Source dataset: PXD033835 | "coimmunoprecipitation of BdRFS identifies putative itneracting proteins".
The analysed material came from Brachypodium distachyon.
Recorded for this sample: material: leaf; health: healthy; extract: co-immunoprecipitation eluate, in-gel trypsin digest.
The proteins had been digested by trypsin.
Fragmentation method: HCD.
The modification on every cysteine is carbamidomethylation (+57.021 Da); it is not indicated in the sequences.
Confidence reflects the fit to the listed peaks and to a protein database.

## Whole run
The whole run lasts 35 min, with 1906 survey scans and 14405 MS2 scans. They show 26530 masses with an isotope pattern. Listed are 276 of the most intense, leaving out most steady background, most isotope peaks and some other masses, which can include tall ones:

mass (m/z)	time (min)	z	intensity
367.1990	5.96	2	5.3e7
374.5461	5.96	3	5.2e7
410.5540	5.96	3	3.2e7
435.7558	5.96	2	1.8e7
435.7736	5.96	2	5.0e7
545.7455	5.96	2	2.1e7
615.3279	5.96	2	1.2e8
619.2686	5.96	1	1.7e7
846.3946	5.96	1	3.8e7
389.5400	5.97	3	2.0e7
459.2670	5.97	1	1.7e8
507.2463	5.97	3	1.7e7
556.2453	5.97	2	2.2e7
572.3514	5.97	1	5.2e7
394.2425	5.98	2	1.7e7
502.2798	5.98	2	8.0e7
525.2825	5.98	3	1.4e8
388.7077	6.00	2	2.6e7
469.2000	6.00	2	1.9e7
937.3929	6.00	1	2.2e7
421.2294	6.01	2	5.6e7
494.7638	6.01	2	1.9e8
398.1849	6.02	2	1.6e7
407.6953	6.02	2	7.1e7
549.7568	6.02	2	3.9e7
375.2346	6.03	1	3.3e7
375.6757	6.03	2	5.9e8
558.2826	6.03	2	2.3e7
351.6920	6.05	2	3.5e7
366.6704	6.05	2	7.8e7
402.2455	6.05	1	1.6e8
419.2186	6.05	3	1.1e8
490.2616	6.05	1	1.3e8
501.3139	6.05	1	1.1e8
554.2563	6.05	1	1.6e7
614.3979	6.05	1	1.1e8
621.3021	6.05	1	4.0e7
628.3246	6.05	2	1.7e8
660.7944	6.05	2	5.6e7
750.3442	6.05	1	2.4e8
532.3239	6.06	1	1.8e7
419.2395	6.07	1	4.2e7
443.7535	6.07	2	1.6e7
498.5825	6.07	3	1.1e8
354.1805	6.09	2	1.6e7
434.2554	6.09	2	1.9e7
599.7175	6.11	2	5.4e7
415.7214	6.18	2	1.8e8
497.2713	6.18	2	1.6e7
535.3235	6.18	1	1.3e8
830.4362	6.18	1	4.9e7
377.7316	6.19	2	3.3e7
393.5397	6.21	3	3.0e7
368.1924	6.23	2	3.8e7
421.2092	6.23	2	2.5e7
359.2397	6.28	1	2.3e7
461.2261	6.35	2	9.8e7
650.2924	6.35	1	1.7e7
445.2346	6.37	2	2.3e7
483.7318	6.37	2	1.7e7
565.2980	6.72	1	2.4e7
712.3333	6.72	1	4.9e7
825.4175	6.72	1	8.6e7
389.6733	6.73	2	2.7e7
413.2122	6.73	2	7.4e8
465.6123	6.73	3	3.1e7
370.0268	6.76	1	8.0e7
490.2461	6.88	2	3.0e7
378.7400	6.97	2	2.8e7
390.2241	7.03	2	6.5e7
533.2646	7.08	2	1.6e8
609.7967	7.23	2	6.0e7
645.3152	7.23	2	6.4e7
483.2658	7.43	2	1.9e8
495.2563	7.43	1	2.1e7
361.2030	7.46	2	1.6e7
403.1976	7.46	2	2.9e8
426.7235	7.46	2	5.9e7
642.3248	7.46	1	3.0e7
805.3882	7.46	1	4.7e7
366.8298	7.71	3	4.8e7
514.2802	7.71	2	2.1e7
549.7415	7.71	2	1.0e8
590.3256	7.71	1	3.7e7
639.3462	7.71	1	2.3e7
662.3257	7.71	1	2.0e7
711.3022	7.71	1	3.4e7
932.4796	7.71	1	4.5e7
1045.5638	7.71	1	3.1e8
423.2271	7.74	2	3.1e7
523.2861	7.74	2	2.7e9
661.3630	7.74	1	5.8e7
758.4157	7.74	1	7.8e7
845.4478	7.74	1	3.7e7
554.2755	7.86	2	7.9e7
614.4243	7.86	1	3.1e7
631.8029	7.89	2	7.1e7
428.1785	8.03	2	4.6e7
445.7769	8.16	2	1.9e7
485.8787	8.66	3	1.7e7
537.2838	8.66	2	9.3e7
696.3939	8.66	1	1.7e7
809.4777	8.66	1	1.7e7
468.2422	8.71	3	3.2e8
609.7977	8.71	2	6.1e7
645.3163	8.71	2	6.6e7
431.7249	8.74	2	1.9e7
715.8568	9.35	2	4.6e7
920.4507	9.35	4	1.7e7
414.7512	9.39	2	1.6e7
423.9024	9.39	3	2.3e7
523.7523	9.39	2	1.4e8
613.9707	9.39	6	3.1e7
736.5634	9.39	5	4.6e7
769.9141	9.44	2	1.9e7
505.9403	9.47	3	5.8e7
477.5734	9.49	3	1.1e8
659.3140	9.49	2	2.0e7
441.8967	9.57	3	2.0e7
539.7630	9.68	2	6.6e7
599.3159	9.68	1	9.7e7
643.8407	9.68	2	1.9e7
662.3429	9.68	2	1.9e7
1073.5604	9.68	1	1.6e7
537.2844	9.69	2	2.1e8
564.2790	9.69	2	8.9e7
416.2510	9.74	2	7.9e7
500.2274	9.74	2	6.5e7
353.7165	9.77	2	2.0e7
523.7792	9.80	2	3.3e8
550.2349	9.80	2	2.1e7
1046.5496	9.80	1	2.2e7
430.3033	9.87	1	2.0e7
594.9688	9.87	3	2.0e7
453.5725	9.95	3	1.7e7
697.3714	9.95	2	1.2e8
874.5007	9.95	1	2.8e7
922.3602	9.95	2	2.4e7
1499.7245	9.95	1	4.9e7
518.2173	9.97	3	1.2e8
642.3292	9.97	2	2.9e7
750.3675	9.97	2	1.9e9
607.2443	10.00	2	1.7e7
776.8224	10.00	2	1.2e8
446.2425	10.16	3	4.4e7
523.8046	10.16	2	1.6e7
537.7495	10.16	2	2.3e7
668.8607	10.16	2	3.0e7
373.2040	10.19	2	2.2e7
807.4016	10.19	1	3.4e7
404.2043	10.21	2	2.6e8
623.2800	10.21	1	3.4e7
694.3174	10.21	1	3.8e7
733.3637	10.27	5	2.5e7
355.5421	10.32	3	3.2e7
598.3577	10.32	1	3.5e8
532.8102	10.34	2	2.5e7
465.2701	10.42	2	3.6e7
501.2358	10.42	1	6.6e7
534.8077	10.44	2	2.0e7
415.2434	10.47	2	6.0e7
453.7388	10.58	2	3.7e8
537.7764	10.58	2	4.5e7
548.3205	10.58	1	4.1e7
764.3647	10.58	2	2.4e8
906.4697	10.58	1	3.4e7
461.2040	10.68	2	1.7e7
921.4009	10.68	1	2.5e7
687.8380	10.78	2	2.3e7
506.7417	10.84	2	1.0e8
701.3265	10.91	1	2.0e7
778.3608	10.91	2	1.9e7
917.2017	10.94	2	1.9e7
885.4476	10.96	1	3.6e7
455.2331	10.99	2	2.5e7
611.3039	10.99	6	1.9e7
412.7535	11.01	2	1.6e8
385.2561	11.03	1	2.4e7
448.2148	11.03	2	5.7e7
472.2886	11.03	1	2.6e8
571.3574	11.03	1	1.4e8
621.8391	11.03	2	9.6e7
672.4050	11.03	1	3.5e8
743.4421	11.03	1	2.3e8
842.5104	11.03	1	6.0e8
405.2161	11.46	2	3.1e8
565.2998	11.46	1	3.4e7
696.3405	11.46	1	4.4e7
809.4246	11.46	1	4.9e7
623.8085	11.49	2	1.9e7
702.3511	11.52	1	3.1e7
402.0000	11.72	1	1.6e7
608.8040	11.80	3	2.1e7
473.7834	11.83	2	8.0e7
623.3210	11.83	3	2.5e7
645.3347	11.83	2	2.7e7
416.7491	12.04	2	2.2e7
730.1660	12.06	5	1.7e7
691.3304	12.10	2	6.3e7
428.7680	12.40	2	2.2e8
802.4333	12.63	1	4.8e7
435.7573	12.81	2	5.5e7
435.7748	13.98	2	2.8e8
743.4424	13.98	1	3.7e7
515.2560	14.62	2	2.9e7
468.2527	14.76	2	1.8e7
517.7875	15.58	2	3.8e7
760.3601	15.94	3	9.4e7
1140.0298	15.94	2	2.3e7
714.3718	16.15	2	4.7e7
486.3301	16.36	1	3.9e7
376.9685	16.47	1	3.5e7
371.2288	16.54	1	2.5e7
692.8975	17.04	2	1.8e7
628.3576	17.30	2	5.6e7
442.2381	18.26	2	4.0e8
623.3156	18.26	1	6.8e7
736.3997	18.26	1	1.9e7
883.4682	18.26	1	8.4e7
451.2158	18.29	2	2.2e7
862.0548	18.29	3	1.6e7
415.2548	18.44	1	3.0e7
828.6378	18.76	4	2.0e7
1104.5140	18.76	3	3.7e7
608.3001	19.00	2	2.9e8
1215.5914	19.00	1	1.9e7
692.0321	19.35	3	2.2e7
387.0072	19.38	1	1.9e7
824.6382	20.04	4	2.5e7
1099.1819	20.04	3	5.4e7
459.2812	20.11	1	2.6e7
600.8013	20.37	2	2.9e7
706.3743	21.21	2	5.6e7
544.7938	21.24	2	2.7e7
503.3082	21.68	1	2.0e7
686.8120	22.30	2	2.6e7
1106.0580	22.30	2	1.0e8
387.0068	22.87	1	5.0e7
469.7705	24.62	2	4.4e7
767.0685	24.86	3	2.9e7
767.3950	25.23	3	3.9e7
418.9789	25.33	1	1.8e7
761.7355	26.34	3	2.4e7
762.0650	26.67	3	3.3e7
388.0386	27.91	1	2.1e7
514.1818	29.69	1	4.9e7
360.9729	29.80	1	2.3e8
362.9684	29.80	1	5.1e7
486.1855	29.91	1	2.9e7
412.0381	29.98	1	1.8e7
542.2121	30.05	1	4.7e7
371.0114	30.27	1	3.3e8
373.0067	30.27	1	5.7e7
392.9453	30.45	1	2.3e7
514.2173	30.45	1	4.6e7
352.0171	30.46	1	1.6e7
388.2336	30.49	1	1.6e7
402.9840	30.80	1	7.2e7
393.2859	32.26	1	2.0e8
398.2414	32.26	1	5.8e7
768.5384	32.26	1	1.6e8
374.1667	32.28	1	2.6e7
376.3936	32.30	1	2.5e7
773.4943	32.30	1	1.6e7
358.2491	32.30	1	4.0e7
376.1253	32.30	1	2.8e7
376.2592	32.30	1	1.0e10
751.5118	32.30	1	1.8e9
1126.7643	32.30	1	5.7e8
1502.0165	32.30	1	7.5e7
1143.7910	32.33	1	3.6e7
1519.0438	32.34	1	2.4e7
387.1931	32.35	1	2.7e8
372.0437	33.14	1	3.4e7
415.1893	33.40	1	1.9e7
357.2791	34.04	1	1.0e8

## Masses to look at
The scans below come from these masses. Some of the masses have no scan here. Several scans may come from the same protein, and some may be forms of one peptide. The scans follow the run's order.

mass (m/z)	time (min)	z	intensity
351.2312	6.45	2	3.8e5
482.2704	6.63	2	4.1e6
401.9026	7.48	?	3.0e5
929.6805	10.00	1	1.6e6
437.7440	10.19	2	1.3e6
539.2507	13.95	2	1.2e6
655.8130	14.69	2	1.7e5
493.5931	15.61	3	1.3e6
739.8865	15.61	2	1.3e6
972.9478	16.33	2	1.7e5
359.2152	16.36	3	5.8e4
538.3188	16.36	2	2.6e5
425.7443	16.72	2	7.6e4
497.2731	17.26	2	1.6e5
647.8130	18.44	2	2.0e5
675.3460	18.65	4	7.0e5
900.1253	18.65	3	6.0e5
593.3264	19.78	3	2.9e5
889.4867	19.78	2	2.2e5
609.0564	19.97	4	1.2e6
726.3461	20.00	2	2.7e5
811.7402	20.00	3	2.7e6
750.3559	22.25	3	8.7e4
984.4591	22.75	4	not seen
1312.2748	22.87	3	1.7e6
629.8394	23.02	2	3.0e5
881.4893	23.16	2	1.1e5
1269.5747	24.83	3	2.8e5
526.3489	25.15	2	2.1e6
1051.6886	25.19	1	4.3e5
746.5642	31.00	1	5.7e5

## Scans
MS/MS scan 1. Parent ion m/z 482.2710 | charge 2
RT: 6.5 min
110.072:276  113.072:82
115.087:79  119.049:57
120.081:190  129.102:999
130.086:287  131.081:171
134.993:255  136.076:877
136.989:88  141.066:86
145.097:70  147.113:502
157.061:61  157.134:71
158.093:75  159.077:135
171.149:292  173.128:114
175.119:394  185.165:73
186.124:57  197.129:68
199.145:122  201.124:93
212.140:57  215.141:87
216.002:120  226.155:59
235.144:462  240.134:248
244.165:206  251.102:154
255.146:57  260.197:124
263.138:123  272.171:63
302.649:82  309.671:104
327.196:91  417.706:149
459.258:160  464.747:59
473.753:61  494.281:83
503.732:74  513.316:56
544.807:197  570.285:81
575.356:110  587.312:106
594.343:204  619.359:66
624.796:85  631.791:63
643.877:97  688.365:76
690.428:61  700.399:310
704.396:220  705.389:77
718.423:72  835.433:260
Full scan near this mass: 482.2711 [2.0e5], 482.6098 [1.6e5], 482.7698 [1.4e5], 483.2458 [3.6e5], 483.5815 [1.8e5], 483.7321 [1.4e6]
Likeliest peptide: KMESILSR
Estimated confidence: probable, 85%
Peak assignments:
158.093  y1-NH3
175.119  y1
473.753  precursor-NH3++
575.356  y5
704.396  y6
835.433  y7

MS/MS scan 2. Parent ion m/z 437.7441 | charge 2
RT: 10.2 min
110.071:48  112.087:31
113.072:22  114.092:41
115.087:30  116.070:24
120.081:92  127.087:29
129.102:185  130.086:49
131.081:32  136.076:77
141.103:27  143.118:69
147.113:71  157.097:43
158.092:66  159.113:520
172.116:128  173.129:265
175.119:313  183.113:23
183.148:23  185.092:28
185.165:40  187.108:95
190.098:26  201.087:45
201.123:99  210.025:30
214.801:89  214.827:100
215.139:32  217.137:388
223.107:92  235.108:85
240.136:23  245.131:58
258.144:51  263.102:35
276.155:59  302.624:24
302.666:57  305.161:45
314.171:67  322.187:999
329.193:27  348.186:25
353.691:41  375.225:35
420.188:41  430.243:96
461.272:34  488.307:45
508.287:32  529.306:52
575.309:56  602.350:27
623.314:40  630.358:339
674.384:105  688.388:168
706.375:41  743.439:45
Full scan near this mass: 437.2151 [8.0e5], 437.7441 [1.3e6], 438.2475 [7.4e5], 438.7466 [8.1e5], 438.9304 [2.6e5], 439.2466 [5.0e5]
Likeliest peptide: MITVTGPR
Estimated confidence: secure, 99%
Peak assignments:
112.087  imm R-NH3
158.092  y1-NH3
175.119  y1
217.137  a2
240.136  internal-VTG-H2O
245.131  b2
258.144  internal-VTG
329.193  y3
430.243  y4
529.306  y5
630.358  y6
743.439  y7

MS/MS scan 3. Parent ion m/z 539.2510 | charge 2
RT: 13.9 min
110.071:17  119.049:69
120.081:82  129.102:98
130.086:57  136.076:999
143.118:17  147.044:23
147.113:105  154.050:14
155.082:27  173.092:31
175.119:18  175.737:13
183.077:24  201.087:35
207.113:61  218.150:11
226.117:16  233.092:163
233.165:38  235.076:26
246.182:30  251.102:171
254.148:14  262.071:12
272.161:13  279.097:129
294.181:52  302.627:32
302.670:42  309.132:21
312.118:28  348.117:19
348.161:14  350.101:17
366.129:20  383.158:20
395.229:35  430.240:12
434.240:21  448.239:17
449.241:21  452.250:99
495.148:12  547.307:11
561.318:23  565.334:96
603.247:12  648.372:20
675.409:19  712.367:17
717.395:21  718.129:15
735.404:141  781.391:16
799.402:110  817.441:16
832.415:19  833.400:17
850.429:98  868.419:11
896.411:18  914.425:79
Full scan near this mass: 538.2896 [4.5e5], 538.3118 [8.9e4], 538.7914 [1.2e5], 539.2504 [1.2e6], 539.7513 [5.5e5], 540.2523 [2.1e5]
Likeliest peptide: YDSM[+15.9949]LGTFK
Estimated confidence: secure, 99%
Peak assignments:
120.081  imm F
129.102  y1-H2O
130.086  y1-NH3
136.076  imm Y
147.113  y1
235.076  internal-SM[+15.9949]
251.102  a2
254.148  internal-LGT-H2O
272.161  internal-LGT
279.097  b2
294.181  y2
348.117  b3-H2O
348.161  internal-SM[+15.9949]L
350.101  internal-DSM[+15.9949]
366.129  b3
395.229  y3
434.240  y4-H2O
452.250  y4
565.334  y5
648.372  y6-CH4SO
712.367  y6
735.404  y7-CH4SO
781.391  y7-H2O
799.402  y7
850.429  y8-CH4SO
896.411  y8-H2O
914.425  y8

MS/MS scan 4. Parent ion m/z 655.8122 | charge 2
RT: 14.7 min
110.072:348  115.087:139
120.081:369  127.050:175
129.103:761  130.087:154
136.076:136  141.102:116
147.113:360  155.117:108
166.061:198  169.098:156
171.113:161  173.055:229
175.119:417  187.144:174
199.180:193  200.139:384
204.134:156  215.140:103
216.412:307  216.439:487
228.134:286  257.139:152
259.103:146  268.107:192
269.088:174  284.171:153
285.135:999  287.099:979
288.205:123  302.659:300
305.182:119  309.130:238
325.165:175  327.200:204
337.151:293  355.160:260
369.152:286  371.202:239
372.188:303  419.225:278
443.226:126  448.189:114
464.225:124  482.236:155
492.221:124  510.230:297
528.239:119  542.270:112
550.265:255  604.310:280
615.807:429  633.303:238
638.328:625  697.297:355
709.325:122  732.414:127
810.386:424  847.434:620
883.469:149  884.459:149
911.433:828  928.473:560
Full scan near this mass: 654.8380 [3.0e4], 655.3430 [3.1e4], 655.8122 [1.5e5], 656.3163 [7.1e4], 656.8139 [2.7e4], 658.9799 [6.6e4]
Likeliest peptide: GDNITLM[+15.9949]MNTGK
Estimated confidence: probable, 90%
Also possible: GDNITLMM[+15.9949]NTGK - outside chance, 5%
Peak assignments, assuming the first:
129.103  y1-H2O
130.087  y1-NH3
147.113  y1
173.055  b2
204.134  y2
259.103  a3
269.088  b3-H2O
287.099  b3
305.182  y3
419.225  y4
550.265  y5
633.303  y6-CH4SO
697.297  y6
810.386  y7
847.434  y8-CH4SO
911.433  y8

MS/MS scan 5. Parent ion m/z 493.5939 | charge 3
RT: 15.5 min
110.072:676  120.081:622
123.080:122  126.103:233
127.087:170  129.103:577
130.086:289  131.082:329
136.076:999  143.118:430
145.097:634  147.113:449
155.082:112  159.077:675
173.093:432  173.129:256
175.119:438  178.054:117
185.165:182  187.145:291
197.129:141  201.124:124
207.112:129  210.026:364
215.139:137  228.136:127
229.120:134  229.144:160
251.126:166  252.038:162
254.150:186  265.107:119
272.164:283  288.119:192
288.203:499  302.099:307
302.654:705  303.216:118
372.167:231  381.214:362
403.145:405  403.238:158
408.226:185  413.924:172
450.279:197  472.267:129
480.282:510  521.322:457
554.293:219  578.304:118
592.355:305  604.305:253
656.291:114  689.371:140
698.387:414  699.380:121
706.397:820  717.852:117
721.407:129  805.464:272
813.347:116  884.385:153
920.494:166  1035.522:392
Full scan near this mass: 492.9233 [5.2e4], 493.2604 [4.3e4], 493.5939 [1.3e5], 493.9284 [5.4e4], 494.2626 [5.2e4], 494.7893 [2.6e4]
Likeliest peptide: TGITADDVNAAFRK
Estimated confidence: secure, 99%
Peak assignments:
120.081  imm F
129.103  y1-H2O
130.086  y1-NH3
131.082  a2
147.113  y1
159.077  b2
254.150  b3-H2O
272.164  b3
288.119  internal-TAD
302.099  internal-ADD
303.216  y2
403.145  internal-TADD
403.238  y7++
450.279  y3
521.322  y4
592.355  y5
604.305  y11++
656.291  b7-H2O
706.397  y6
805.464  y7
920.494  y8
1035.522  y9

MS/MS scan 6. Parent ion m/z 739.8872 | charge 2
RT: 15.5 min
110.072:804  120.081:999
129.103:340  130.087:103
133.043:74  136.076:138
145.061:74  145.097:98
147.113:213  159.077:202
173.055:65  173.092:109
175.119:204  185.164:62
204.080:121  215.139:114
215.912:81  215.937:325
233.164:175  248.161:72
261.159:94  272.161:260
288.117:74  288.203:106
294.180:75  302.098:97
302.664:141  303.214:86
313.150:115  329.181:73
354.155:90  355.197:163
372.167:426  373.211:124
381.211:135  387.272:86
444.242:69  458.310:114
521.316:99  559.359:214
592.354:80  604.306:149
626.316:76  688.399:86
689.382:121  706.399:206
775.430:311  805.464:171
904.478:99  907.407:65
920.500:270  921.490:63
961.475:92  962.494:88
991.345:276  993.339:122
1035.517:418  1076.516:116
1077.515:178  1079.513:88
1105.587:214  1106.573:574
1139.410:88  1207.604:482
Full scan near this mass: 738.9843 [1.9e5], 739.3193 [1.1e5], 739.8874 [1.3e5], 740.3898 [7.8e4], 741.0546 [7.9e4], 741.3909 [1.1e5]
The same neutral mass as scan 5, in a different charge state and at about the same time. Shared peaks include scan 5's y2, y4, y5, y6, y7, y8, y9 and y11++.
Likeliest peptide: TGITADDVNAAFRK
Estimated confidence: secure, 99%
Peak assignments:
120.081  imm F
129.103  y1-H2O
130.087  y1-NH3
145.097  internal-TA-CO
147.113  y1
159.077  b2
173.092  internal-TA
215.139  internal-IT
272.161  b3
288.117  internal-TAD
302.098  internal-ADD
303.214  y2
355.197  b4-H2O
373.211  b4
444.242  b5
521.316  y4
592.354  y5
604.306  y11++
689.382  y6-NH3
706.399  y6
805.464  y7
920.500  y8
1035.517  y9
1106.573  y10
1207.604  y11

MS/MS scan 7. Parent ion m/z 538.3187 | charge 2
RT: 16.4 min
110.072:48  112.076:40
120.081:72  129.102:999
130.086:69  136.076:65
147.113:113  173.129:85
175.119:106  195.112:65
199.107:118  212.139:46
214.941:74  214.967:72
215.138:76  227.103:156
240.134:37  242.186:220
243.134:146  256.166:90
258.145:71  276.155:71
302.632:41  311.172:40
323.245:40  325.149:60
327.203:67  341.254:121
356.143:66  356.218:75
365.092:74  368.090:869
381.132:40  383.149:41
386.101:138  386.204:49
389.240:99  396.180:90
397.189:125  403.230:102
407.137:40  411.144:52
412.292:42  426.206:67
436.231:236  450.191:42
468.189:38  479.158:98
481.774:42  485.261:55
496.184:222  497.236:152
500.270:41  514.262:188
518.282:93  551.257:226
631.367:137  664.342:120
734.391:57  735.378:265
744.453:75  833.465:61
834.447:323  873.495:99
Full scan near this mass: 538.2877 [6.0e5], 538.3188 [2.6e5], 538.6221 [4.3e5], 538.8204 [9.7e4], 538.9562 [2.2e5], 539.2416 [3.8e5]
Likeliest peptide: LKVAIN[+0.9840]GFGR
Estimated confidence: secure, 99%
Peak assignments:
120.081  imm F
175.119  y1
242.186  b2
323.245  b3-H2O
341.254  b3
412.292  b4
436.231  y4
481.774  y9++
551.257  y5
664.342  y6
735.378  y7
834.447  y8

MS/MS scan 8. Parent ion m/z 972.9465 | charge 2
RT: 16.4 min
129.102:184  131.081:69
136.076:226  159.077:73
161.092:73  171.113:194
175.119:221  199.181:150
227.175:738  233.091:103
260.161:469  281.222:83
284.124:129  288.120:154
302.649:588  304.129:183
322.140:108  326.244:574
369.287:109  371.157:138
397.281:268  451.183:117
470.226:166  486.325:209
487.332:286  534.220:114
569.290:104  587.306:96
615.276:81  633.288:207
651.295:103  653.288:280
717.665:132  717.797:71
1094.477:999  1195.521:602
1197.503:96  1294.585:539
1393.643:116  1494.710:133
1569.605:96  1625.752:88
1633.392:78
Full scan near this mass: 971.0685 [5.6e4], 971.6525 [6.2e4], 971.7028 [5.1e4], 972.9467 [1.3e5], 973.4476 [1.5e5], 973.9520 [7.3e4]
Likeliest peptide: YSAETVVTPTGADGEYER
Estimated confidence: probable, 90%
Peak assignments:
131.081  internal-SA-CO
136.076  imm Y
159.077  internal-SA
175.119  y1
233.091  b2-H2O
288.120  internal-SAE
304.129  b3-H2O
322.140  b3
451.183  b4
534.220  b5-H2O
633.288  b6-H2O
651.295  b6
653.288  y5
1094.477  y10
1195.521  y11
1294.585  y12
1393.643  y13
1494.710  y14

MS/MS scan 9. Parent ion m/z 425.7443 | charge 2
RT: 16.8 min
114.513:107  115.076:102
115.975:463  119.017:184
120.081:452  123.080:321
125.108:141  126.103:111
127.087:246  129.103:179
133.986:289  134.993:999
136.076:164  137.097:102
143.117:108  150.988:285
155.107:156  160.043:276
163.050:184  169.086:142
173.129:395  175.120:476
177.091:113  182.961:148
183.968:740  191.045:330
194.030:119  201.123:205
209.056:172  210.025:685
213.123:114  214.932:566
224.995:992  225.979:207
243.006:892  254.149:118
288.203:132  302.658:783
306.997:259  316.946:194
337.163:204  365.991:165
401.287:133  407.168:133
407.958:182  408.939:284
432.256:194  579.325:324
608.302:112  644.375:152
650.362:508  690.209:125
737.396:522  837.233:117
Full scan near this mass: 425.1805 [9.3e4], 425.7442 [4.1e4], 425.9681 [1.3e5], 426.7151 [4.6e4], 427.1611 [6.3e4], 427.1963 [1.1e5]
Likeliest peptide: LSAFSGLR
Estimated confidence: probable, 95%
Peak assignments:
120.081  imm F
173.129  a2
175.120  y1
201.123  b2
254.149  b3-H2O
288.203  y2
432.256  y4
579.325  y5
650.362  y6
737.396  y7

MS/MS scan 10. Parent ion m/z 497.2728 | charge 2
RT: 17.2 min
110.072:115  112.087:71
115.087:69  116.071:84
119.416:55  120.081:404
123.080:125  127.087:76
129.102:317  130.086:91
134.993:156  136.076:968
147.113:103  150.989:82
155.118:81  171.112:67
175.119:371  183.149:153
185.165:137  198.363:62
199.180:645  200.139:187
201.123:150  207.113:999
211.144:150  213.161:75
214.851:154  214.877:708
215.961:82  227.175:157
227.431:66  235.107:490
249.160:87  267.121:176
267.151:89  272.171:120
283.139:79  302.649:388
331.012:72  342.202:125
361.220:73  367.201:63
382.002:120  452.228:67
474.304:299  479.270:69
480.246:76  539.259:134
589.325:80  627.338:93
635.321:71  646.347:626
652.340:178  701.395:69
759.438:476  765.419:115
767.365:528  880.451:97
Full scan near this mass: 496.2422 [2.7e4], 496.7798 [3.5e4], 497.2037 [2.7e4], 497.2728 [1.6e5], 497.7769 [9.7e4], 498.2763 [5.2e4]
Likeliest peptide: LLDISYNR
Estimated confidence: uncertain, 50%
Also possible: LLDLSYNR - uncertain, 50%
Peak assignments, assuming the first:
112.087  imm R-NH3
136.076  imm Y
175.119  y1
199.180  a2
227.175  b2
342.202  b3
452.228  y3
539.259  y4
635.321  y5-NH3
652.340  y5
767.365  y6
880.451  y7

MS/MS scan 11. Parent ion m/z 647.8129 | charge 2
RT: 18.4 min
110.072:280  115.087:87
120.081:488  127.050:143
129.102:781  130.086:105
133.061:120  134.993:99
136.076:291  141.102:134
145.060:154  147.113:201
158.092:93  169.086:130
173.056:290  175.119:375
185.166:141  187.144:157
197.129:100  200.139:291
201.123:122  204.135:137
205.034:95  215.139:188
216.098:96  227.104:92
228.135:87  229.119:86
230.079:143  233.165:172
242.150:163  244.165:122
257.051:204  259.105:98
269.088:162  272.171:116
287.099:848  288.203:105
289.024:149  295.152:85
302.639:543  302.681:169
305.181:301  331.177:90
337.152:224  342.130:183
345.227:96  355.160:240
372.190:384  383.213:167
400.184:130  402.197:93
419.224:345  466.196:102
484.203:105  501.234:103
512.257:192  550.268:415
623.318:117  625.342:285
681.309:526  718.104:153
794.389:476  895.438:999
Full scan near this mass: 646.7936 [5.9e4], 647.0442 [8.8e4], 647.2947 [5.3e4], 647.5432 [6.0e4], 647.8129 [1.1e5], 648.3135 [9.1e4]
Relative to scan 4, the neutral mass is about 16.00 Da lighter. The peaks in common include that scan's b2, b3, y1, y2, y3, y4 and y5. Shifted by that mass: that scan's y6 to 681.309, y7 to 794.389, y8 to 895.438.
Likeliest peptide: GDNITLMMNTGK
Estimated confidence: secure, 99%
Peak assignments:
129.102  y1-H2O
130.086  y1-NH3
145.060  a2
147.113  y1
173.056  b2
204.135  y2
259.105  a3
269.088  b3-H2O
287.099  b3
305.181  y3
372.190  a4
400.184  b4
402.197  y4-NH3
419.224  y4
484.203  b5-NH3
501.234  b5
550.268  y5
681.309  y6
794.389  y7
895.438  y8

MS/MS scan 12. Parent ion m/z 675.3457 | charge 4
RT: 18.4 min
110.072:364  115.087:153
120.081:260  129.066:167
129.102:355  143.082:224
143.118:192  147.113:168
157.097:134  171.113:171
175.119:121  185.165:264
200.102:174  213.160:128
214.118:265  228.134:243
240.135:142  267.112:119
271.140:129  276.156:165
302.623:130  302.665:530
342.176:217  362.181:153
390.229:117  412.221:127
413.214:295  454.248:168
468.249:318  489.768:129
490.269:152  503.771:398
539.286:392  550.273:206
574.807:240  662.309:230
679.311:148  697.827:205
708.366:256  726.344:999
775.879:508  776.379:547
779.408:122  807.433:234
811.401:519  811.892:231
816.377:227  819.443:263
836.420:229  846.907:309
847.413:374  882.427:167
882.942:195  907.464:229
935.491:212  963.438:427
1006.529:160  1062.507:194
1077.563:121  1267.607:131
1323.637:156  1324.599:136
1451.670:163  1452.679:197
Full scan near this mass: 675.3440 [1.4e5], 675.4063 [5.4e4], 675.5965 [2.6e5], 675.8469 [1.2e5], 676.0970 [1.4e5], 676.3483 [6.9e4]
Likeliest peptide: HKIAEEVGAAAAVGAGGFVFHEHHEK
Estimated confidence: secure, 99%
Peak assignments:
110.072  imm H
115.087  internal-AA-CO
120.081  imm F
129.066  internal-GA
129.102  y1-H2O
143.082  internal-AA
143.118  internal-AV-CO
147.113  y1
157.097  internal-VG
171.113  internal-AV
200.102  internal-GAA
214.118  internal-AAA
228.134  internal-VGA
271.140  internal-GAAA
276.156  y2
413.214  y3
468.249  b9++
503.771  b10++
539.286  b11++
550.273  y4
574.807  b12++
662.309  y11++
679.311  y5
697.827  y12++
708.366  b6
726.344  y13++
775.879  y14++
776.379  y14++ iso1
807.433  b7
811.401  y15++
816.377  y6
846.907  y16++
847.413  y16++ iso1
882.427  y17++
935.491  b9
963.438  y7
1006.529  b10
1062.507  y8
1077.563  b11
1267.607  b25-H2O++
1323.637  y11
1451.670  y13
1452.679  y13 iso1

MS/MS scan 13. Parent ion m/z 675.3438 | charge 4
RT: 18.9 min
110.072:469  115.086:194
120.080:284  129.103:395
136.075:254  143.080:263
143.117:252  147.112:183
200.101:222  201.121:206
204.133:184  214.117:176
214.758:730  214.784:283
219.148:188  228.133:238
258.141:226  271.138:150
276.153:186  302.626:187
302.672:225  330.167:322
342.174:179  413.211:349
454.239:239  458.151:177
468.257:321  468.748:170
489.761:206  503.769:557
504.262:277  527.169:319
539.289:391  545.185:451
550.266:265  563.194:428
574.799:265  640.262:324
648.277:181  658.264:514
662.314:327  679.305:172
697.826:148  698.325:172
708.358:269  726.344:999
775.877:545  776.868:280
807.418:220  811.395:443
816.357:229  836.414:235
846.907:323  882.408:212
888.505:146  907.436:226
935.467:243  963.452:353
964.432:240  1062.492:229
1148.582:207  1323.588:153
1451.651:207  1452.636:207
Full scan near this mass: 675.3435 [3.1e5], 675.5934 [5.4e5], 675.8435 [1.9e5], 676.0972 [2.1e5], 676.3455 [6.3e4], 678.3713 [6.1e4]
Same precursor as scan 12. Recurring here: that scan's y8, y11++, y12++, y13, y13++, y14++, y15++ and y16++.
Likeliest peptide: HKIAEEVGAAAAVGAGGFVFHEHHEK
Estimated confidence: secure, 99%
Peak assignments:
110.072  imm H
115.086  internal-AA-CO
120.080  imm F
129.103  y1-H2O
143.080  internal-AA
147.112  y1
200.101  internal-GAA
214.117  internal-AAA
228.133  internal-VGA
258.141  y2-H2O
271.138  internal-GAAA
276.153  y2
413.211  y3
468.257  b9++
503.769  b10++
539.289  b11++
550.266  y4
574.799  b12++
662.314  y11++
679.305  y5
697.826  y12++
698.325  y12++ iso1
708.358  b6
726.344  y13++
775.877  y14++
807.418  b7
811.395  y15++
816.357  y6
846.907  y16++
963.452  y7
1062.492  y8
1148.582  b12
1451.651  y13

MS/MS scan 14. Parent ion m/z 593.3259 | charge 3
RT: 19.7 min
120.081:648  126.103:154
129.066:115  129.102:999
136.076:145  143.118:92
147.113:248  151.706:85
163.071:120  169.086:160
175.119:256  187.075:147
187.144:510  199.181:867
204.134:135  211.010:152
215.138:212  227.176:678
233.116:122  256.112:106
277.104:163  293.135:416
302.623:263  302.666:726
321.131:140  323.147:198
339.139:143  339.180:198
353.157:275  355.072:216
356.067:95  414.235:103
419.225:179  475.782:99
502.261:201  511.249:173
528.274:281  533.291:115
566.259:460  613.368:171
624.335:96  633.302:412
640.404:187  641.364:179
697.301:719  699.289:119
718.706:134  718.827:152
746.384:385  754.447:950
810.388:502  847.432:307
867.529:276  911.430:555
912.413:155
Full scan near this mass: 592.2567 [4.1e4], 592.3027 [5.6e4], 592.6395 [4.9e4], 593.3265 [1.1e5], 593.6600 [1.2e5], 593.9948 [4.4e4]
Against scan 4, this peptide measures about 467.35 Da heavier. Shared peaks include scan 4's y1, y2, y4, y6, y7 and y8. Shifted by that mass: scan 4's b2 to 640.404 (b6 here), b3 to 754.447 (b7 here).
Likeliest peptide: ILLKGDNITLMM[+15.9949]NTGK
Estimated confidence: secure, 98%
Peak assignments:
129.102  y1-H2O
147.113  y1
199.181  a2
204.134  y2
227.176  b2
414.235  internal-LKGD
419.225  y4
475.782  b9-H2O++
502.261  y5-CH4SO
566.259  y5
633.302  y6-CH4SO
640.404  b6
697.301  y6
746.384  y7-CH4SO
754.447  b7
810.388  y7
847.432  y8-CH4SO
867.529  b8
911.430  y8

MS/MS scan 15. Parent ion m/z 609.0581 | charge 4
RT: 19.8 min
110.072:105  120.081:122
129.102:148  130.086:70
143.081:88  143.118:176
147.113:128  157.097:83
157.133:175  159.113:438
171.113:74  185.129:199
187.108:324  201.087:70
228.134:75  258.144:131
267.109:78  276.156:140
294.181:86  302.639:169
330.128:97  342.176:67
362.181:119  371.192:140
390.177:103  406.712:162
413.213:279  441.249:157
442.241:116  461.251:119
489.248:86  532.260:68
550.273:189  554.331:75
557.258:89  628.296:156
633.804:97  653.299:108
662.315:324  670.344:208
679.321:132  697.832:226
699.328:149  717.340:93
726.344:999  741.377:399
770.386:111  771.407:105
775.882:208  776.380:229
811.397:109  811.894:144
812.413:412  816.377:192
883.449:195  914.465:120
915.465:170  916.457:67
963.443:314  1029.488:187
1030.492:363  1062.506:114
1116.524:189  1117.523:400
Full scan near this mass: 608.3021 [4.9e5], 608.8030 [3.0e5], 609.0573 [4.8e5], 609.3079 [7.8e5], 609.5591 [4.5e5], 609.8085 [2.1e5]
Compared with scan 13, this peptide measures about 265.14 Da lighter. The peaks in common include that scan's y5, y7, y8, y11++, y12++, y13++, y14++ and y15++. Shifted by that mass: scan 13's b12 to 883.449 (b10 here).
Likeliest peptide: IAEEVGAAAAVGAGGFVFHEHHEK
Estimated confidence: secure, 99%
Peak assignments:
110.072  imm H
120.081  imm F
129.102  y1-H2O
130.086  y1-NH3
143.081  internal-AA
143.118  internal-AV-CO
147.113  y1
157.097  internal-VG
157.133  a2
171.113  internal-AV
185.129  b2
201.087  internal-AE
228.134  internal-VGA
258.144  y2-H2O
267.109  internal-HE
276.156  y2
330.128  internal-AEE
413.213  y3
532.260  y4-H2O
550.273  y4
633.804  y10++
662.315  y11++
670.344  b7
679.321  y5
697.832  y12++
717.340  y13-H2O++
726.344  y13++
741.377  b8
775.882  y14++
776.380  y14++ iso1
811.397  y15++
811.894  y15++ iso1
812.413  b9
816.377  y6
883.449  b10
963.443  y7
1062.506  y8
1116.524  y22-NH3++

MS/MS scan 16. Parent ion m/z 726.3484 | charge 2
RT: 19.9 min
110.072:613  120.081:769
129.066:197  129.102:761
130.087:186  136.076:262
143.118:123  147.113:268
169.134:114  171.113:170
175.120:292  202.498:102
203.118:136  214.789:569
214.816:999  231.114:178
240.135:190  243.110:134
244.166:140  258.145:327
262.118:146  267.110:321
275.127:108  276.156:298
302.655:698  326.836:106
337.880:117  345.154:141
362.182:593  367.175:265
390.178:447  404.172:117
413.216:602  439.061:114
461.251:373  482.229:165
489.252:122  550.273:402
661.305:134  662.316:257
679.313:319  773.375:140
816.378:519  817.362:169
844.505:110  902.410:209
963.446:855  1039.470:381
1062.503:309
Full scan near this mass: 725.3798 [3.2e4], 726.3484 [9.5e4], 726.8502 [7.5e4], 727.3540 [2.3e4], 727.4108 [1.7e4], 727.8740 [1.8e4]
Compared with scan 15, this peptide measures about 981.52 Da lighter. The peaks in common include that scan's y2, y3, y4, y5, y6, y7, y8 and y11++.
Likeliest peptide: GAGGFVFHEHHEK
Estimated confidence: secure, 99%
Peak assignments:
110.072  imm H
120.081  imm F
129.066  b2
129.102  y1-H2O
130.087  y1-NH3
147.113  y1
243.110  b4
258.145  y2-H2O
262.118  internal-GGF
267.110  internal-HE
275.127  internal-HH
276.156  y2
362.182  a5
390.178  b5
413.216  y3
461.251  a6
482.229  y7++
489.252  b6
550.273  y4
661.305  y5-H2O
662.316  y11++
679.313  y5
773.375  b8
816.378  y6
902.410  b9
963.446  y7
1039.470  b10
1062.503  y8

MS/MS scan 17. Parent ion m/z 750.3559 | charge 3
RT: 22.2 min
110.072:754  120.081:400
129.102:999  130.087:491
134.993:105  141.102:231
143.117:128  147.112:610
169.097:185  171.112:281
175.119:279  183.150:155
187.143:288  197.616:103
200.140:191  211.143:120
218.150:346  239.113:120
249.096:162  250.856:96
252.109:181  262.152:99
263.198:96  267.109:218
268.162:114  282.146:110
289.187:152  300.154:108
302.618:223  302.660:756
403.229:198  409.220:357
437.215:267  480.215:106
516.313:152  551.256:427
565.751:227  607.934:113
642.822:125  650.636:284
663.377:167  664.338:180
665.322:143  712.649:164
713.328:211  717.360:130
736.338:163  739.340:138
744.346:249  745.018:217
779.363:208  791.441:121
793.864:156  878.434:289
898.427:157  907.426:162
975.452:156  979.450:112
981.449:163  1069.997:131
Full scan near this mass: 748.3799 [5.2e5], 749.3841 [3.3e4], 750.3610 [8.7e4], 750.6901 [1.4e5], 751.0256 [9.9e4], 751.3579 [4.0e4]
Likeliest peptide: no peptide assigned

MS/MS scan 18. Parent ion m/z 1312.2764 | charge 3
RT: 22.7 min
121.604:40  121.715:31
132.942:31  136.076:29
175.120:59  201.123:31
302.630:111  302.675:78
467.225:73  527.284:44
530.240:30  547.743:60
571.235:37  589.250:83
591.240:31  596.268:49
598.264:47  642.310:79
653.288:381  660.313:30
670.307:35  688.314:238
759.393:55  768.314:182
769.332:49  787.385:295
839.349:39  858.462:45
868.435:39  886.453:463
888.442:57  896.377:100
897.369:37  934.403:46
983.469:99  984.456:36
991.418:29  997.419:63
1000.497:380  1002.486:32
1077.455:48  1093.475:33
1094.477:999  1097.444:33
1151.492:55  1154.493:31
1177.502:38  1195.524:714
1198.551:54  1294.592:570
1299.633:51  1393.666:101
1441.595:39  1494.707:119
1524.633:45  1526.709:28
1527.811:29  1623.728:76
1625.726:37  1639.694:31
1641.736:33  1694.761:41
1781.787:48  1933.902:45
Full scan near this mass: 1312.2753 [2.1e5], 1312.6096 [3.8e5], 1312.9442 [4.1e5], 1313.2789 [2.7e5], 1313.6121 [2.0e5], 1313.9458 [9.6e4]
Against scan 8, the neutral mass is about 1989.93 Da heavier. Recurring here: that scan's y1, y5, y10, y11, y12, y13 and y14.
Likeliest peptide: KEDTDVVVNPTTGAVDEYGYSAETVVTPTGADGEYER
Estimated confidence: secure, 99%
Peak assignments:
136.076  imm Y
175.120  y1
201.123  internal-TV
467.225  y3
527.284  internal-PTTGAV
547.743  y10++
571.235  b5-H2O
589.250  b5
596.268  y4
598.264  y11++
653.288  y5
670.307  b6-H2O
688.314  b6
759.393  a7
768.314  y6
787.385  b7
839.349  y7
858.462  a8
868.435  b8-H2O
886.453  b8
896.377  y8
983.469  b9-NH3
997.419  y9
1000.497  b9
1077.455  y10-NH3
1094.477  y10
1177.502  y11-H2O
1195.524  y11
1294.592  y12
1299.633  b12
1393.666  y13
1494.707  y14
1623.728  y15
1933.902  b18

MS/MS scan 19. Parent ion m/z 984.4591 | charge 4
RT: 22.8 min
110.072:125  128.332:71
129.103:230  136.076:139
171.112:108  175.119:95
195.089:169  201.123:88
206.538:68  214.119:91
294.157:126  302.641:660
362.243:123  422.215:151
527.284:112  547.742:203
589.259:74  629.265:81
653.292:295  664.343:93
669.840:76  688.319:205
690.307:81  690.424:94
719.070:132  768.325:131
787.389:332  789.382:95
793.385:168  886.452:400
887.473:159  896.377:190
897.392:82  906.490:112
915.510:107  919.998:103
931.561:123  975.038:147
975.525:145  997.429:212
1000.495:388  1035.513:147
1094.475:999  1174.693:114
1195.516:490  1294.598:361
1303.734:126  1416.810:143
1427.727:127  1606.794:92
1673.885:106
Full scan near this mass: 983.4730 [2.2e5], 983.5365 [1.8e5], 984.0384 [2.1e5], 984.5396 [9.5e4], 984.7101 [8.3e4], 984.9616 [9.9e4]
The same neutral mass as scan 18, in a different charge state and at about the same time. Recurring here: scan 18's y5, y6, y8, y9, y10, y10++, y11 and y12.
Likeliest peptide: KEDTDVVVNPTTGAVDEYGYSAETVVTPTGADGEYER
Estimated confidence: probable, 90%
Peak assignments:
136.076  imm Y
171.112  internal-AV
175.119  y1
201.123  internal-TV
214.119  internal-VN
527.284  internal-PTTGAV
547.742  y10++
589.259  y11-H2O++
653.292  y5
669.840  b13-H2O++
688.319  b6
768.325  y6
787.389  b7
886.452  b8
896.377  y8
997.429  y9
1000.495  b9
1094.475  y10
1195.516  y11
1294.598  y12
1427.727  b14
Looks chimeric with: HGVQELEIELQSQLSKK (2+, m/z 983.54): b2 195.089, b3 294.157, y3 362.243, b4 422.215, b6 664.343, b7 793.385, y8 931.561, b9 1035.513

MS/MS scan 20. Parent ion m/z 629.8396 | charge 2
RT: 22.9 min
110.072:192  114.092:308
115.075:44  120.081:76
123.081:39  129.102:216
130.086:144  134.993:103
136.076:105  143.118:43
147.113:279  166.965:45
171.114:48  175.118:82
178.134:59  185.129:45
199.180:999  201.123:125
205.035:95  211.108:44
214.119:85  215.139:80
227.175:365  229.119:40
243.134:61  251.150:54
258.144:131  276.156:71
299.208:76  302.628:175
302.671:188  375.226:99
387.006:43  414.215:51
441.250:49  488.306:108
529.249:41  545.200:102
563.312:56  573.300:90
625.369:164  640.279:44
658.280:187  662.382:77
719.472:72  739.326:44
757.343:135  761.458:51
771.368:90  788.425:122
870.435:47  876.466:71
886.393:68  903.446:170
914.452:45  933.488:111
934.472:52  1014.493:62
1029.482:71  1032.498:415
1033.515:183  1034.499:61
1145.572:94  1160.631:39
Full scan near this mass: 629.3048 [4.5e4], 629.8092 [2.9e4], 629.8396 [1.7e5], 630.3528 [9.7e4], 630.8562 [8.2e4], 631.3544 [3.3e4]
Likeliest peptide: no peptide assigned

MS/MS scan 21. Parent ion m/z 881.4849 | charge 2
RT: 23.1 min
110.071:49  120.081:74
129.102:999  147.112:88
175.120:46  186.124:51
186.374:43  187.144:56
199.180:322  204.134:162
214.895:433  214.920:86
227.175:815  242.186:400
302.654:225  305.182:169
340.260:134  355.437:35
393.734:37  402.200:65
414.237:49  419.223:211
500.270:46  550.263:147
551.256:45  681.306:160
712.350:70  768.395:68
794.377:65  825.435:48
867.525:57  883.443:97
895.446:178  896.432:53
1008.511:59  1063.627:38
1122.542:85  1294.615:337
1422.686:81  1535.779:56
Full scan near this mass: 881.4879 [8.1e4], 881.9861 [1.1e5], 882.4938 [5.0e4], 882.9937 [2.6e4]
Against scan 14, the neutral mass is about 16.00 Da lighter. Shared peaks include scan 14's b2, b8, y1, y2 and y4. Moved by the same mass: scan 14's y5 to 550.263, y6 to 681.306, y7 to 794.377, y8 to 895.446.
Likeliest peptide: ILLKGDNITLMMNTGK
Estimated confidence: secure, 99%
Peak assignments:
129.102  y1-H2O
147.112  y1
186.124  y2-H2O
199.180  a2
204.134  y2
227.175  b2
242.186  internal-LK
305.182  y3
340.260  b3
402.200  y4-NH3
419.223  y4
550.263  y5
681.306  y6
768.395  y14++
794.377  y7
867.525  b8
895.446  y8
1008.511  y9
1294.615  y12
1422.686  y13
1535.779  y14

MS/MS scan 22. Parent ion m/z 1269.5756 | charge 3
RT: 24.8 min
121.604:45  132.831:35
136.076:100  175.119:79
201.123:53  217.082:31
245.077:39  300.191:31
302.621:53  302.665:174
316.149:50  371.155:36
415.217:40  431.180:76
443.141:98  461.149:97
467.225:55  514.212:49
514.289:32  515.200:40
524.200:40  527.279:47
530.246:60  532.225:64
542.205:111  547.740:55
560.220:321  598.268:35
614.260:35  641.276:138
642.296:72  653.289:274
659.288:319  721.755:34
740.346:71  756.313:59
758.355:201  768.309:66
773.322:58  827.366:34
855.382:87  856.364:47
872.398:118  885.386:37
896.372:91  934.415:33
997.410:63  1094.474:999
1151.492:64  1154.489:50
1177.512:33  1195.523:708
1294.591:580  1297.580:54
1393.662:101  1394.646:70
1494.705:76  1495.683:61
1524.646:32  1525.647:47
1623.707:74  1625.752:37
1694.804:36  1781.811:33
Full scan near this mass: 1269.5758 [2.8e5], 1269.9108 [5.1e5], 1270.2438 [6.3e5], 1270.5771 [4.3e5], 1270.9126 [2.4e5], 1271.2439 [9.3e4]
Relative to scan 19, this peptide measures about 128.10 Da lighter. Recurring here: scan 19's y5, y6, y8, y9, y10, y10++, y11 and y12. Shifted by that mass: that scan's b6 to 560.220 (b5 here), b7 to 659.288 (b6 here), b8 to 758.355 (b7 here), b9 to 872.398 (b8 here).
Likeliest peptide: EDTDVVVNPTTGAVDEYGYSAETVVTPTGADGEYER
Estimated confidence: secure, 99%
Peak assignments:
136.076  imm Y
175.119  y1
201.123  internal-TV
217.082  a2
245.077  b2
300.191  internal-TVV
316.149  internal-TDV
415.217  internal-TDVV
431.180  internal-DTDV
443.141  b4-H2O
461.149  b4
467.225  y3
527.279  internal-PTTGAV
532.225  a5
542.205  b5-H2O
547.740  y10++
560.220  b5
598.268  y11++
641.276  b6-H2O
653.289  y5
659.288  b6
740.346  b7-H2O
758.355  b7
768.309  y6
855.382  b8-NH3
872.398  b8
896.372  y8
997.410  y9
1094.474  y10
1177.512  y11-H2O
1195.523  y11
1294.591  y12
1393.662  y13
1494.705  y14
1495.683  b15-H2O
1694.804  y16
1781.811  y17

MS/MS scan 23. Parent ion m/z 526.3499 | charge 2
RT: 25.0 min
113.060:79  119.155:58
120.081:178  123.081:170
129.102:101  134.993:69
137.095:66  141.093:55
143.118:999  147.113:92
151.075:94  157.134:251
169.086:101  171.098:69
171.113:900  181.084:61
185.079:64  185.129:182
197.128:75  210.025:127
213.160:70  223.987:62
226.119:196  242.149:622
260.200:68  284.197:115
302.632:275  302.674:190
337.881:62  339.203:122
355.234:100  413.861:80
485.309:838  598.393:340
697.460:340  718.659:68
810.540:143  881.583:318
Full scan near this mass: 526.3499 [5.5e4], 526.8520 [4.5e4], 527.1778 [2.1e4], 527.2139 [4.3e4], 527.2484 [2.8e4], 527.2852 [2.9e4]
Likeliest peptide: AVALVLPQLK
Estimated confidence: secure, 99%
Peak assignments:
129.102  y1-H2O
143.118  a2
147.113  y1
157.134  internal-AL-CO
171.113  b2
185.129  internal-AL
213.160  internal-LV
226.119  internal-PQ
242.149  b3
260.200  y2
284.197  internal-VAL
339.203  internal-LPQ
355.234  b4
485.309  y4
598.393  y5
697.460  y6
810.540  y7
881.583  y8

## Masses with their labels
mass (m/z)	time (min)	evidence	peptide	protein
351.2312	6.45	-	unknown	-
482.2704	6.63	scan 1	KMESILSR	Pre-mRNA-splicing factor SPF27 (I1HE83)
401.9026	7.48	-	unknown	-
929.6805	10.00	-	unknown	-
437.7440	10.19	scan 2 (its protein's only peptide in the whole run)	MITVTGPR	a variant or close relative of Large ribosomal subunit protein uL6 alpha-beta domain-containing protein (I1GSH4) (rests on one peptide)
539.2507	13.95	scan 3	YDSM[+15.9949]LGTFK	Glyceraldehyde-3-phosphate dehydrogenase (A0A0Q3LKL4)
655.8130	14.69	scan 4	GDNITLM[+15.9949]MNTGK (site uncertain)	Small nuclear ribonucleoprotein E (I1HWR8)
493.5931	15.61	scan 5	TGITADDVNAAFRK	Glyceraldehyde-3-phosphate dehydrogenase (A0A0Q3LKL4)
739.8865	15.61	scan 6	TGITADDVNAAFRK	Glyceraldehyde-3-phosphate dehydrogenase (A0A0Q3LKL4)
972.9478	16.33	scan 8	YSAETVVTPTGADGEYER	Abscisic stress ripening (I1IN83)
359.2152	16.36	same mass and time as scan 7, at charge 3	LKVAIN[+0.9840]GFGR	Glyceraldehyde-3-phosphate dehydrogenase (A0A0Q3LKL4)
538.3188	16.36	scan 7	LKVAIN[+0.9840]GFGR	Glyceraldehyde-3-phosphate dehydrogenase (A0A0Q3LKL4)
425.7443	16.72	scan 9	LSAFSGLR	Uncharacterized protein (I1H4F0)
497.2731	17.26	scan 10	LLDISYNR (I or L uncertain)	Uncharacterized protein (I1H4F0)
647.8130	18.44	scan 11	GDNITLMMNTGK	Small nuclear ribonucleoprotein E (I1HWR8)
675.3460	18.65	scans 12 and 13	HKIAEEVGAAAAVGAGGFVFHEHHEK	Abscisic stress ripening (I1IN83)
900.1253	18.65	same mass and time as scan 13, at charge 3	HKIAEEVGAAAAVGAGGFVFHEHHEK	Abscisic stress ripening (I1IN83)
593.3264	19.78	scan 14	ILLKGDNITLMM[+15.9949]NTGK	Small nuclear ribonucleoprotein E (I1HWR8)
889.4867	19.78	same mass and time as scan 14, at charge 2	ILLKGDNITLMM[+15.9949]NTGK	Small nuclear ribonucleoprotein E (I1HWR8)
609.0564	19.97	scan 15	IAEEVGAAAAVGAGGFVFHEHHEK	Abscisic stress ripening (I1IN83)
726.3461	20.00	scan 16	GAGGFVFHEHHEK	Abscisic stress ripening (I1IN83)
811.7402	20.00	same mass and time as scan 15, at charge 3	IAEEVGAAAAVGAGGFVFHEHHEK	Abscisic stress ripening (I1IN83)
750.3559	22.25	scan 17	unknown	-
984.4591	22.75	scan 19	KEDTDVVVNPTTGAVDEYGYSAETVVTPTGADGEYER	Abscisic stress ripening (I1IN83)
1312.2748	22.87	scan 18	KEDTDVVVNPTTGAVDEYGYSAETVVTPTGADGEYER	Abscisic stress ripening (I1IN83)
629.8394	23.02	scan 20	unknown	-
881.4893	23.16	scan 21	ILLKGDNITLMMNTGK	Small nuclear ribonucleoprotein E (I1HWR8)
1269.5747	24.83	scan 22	EDTDVVVNPTTGAVDEYGYSAETVVTPTGADGEYER	Abscisic stress ripening (I1IN83)
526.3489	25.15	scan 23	AVALVLPQLK	Glyceraldehyde-3-phosphate dehydrogenase (A0A0Q3LKL4)
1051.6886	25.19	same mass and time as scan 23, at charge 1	AVALVLPQLK	Glyceraldehyde-3-phosphate dehydrogenase (A0A0Q3LKL4)
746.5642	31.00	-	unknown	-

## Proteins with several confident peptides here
- Scans 3, 5, 6, 7 and 23: 4 peptides of Glyceraldehyde-3-phosphate dehydrogenase (LOC100829538, A0A0Q3LKL4). These scans cover residues 81-90, 127-135, 297-306 and 333-346 of its 446 residues.
- Scans 4, 11, 14 and 21: 2 peptides of Small nuclear ribonucleoprotein E (LOC100836785, I1HWR8). These scans cover residues 73-88 of its 88 residues.
- Scans 8, 12, 13, 15, 16, 18, 19 and 22: 6 peptides of Abscisic stress ripening (LOC100844019, I1IN83). These scans cover residues 14-50 and 93-118 of its 139 residues.
- Scans 9 and 10: 2 peptides of Uncharacterized protein (LOC100822782, I1H4F0). These scans cover residues 470-477 and 522-529 of its 717 residues.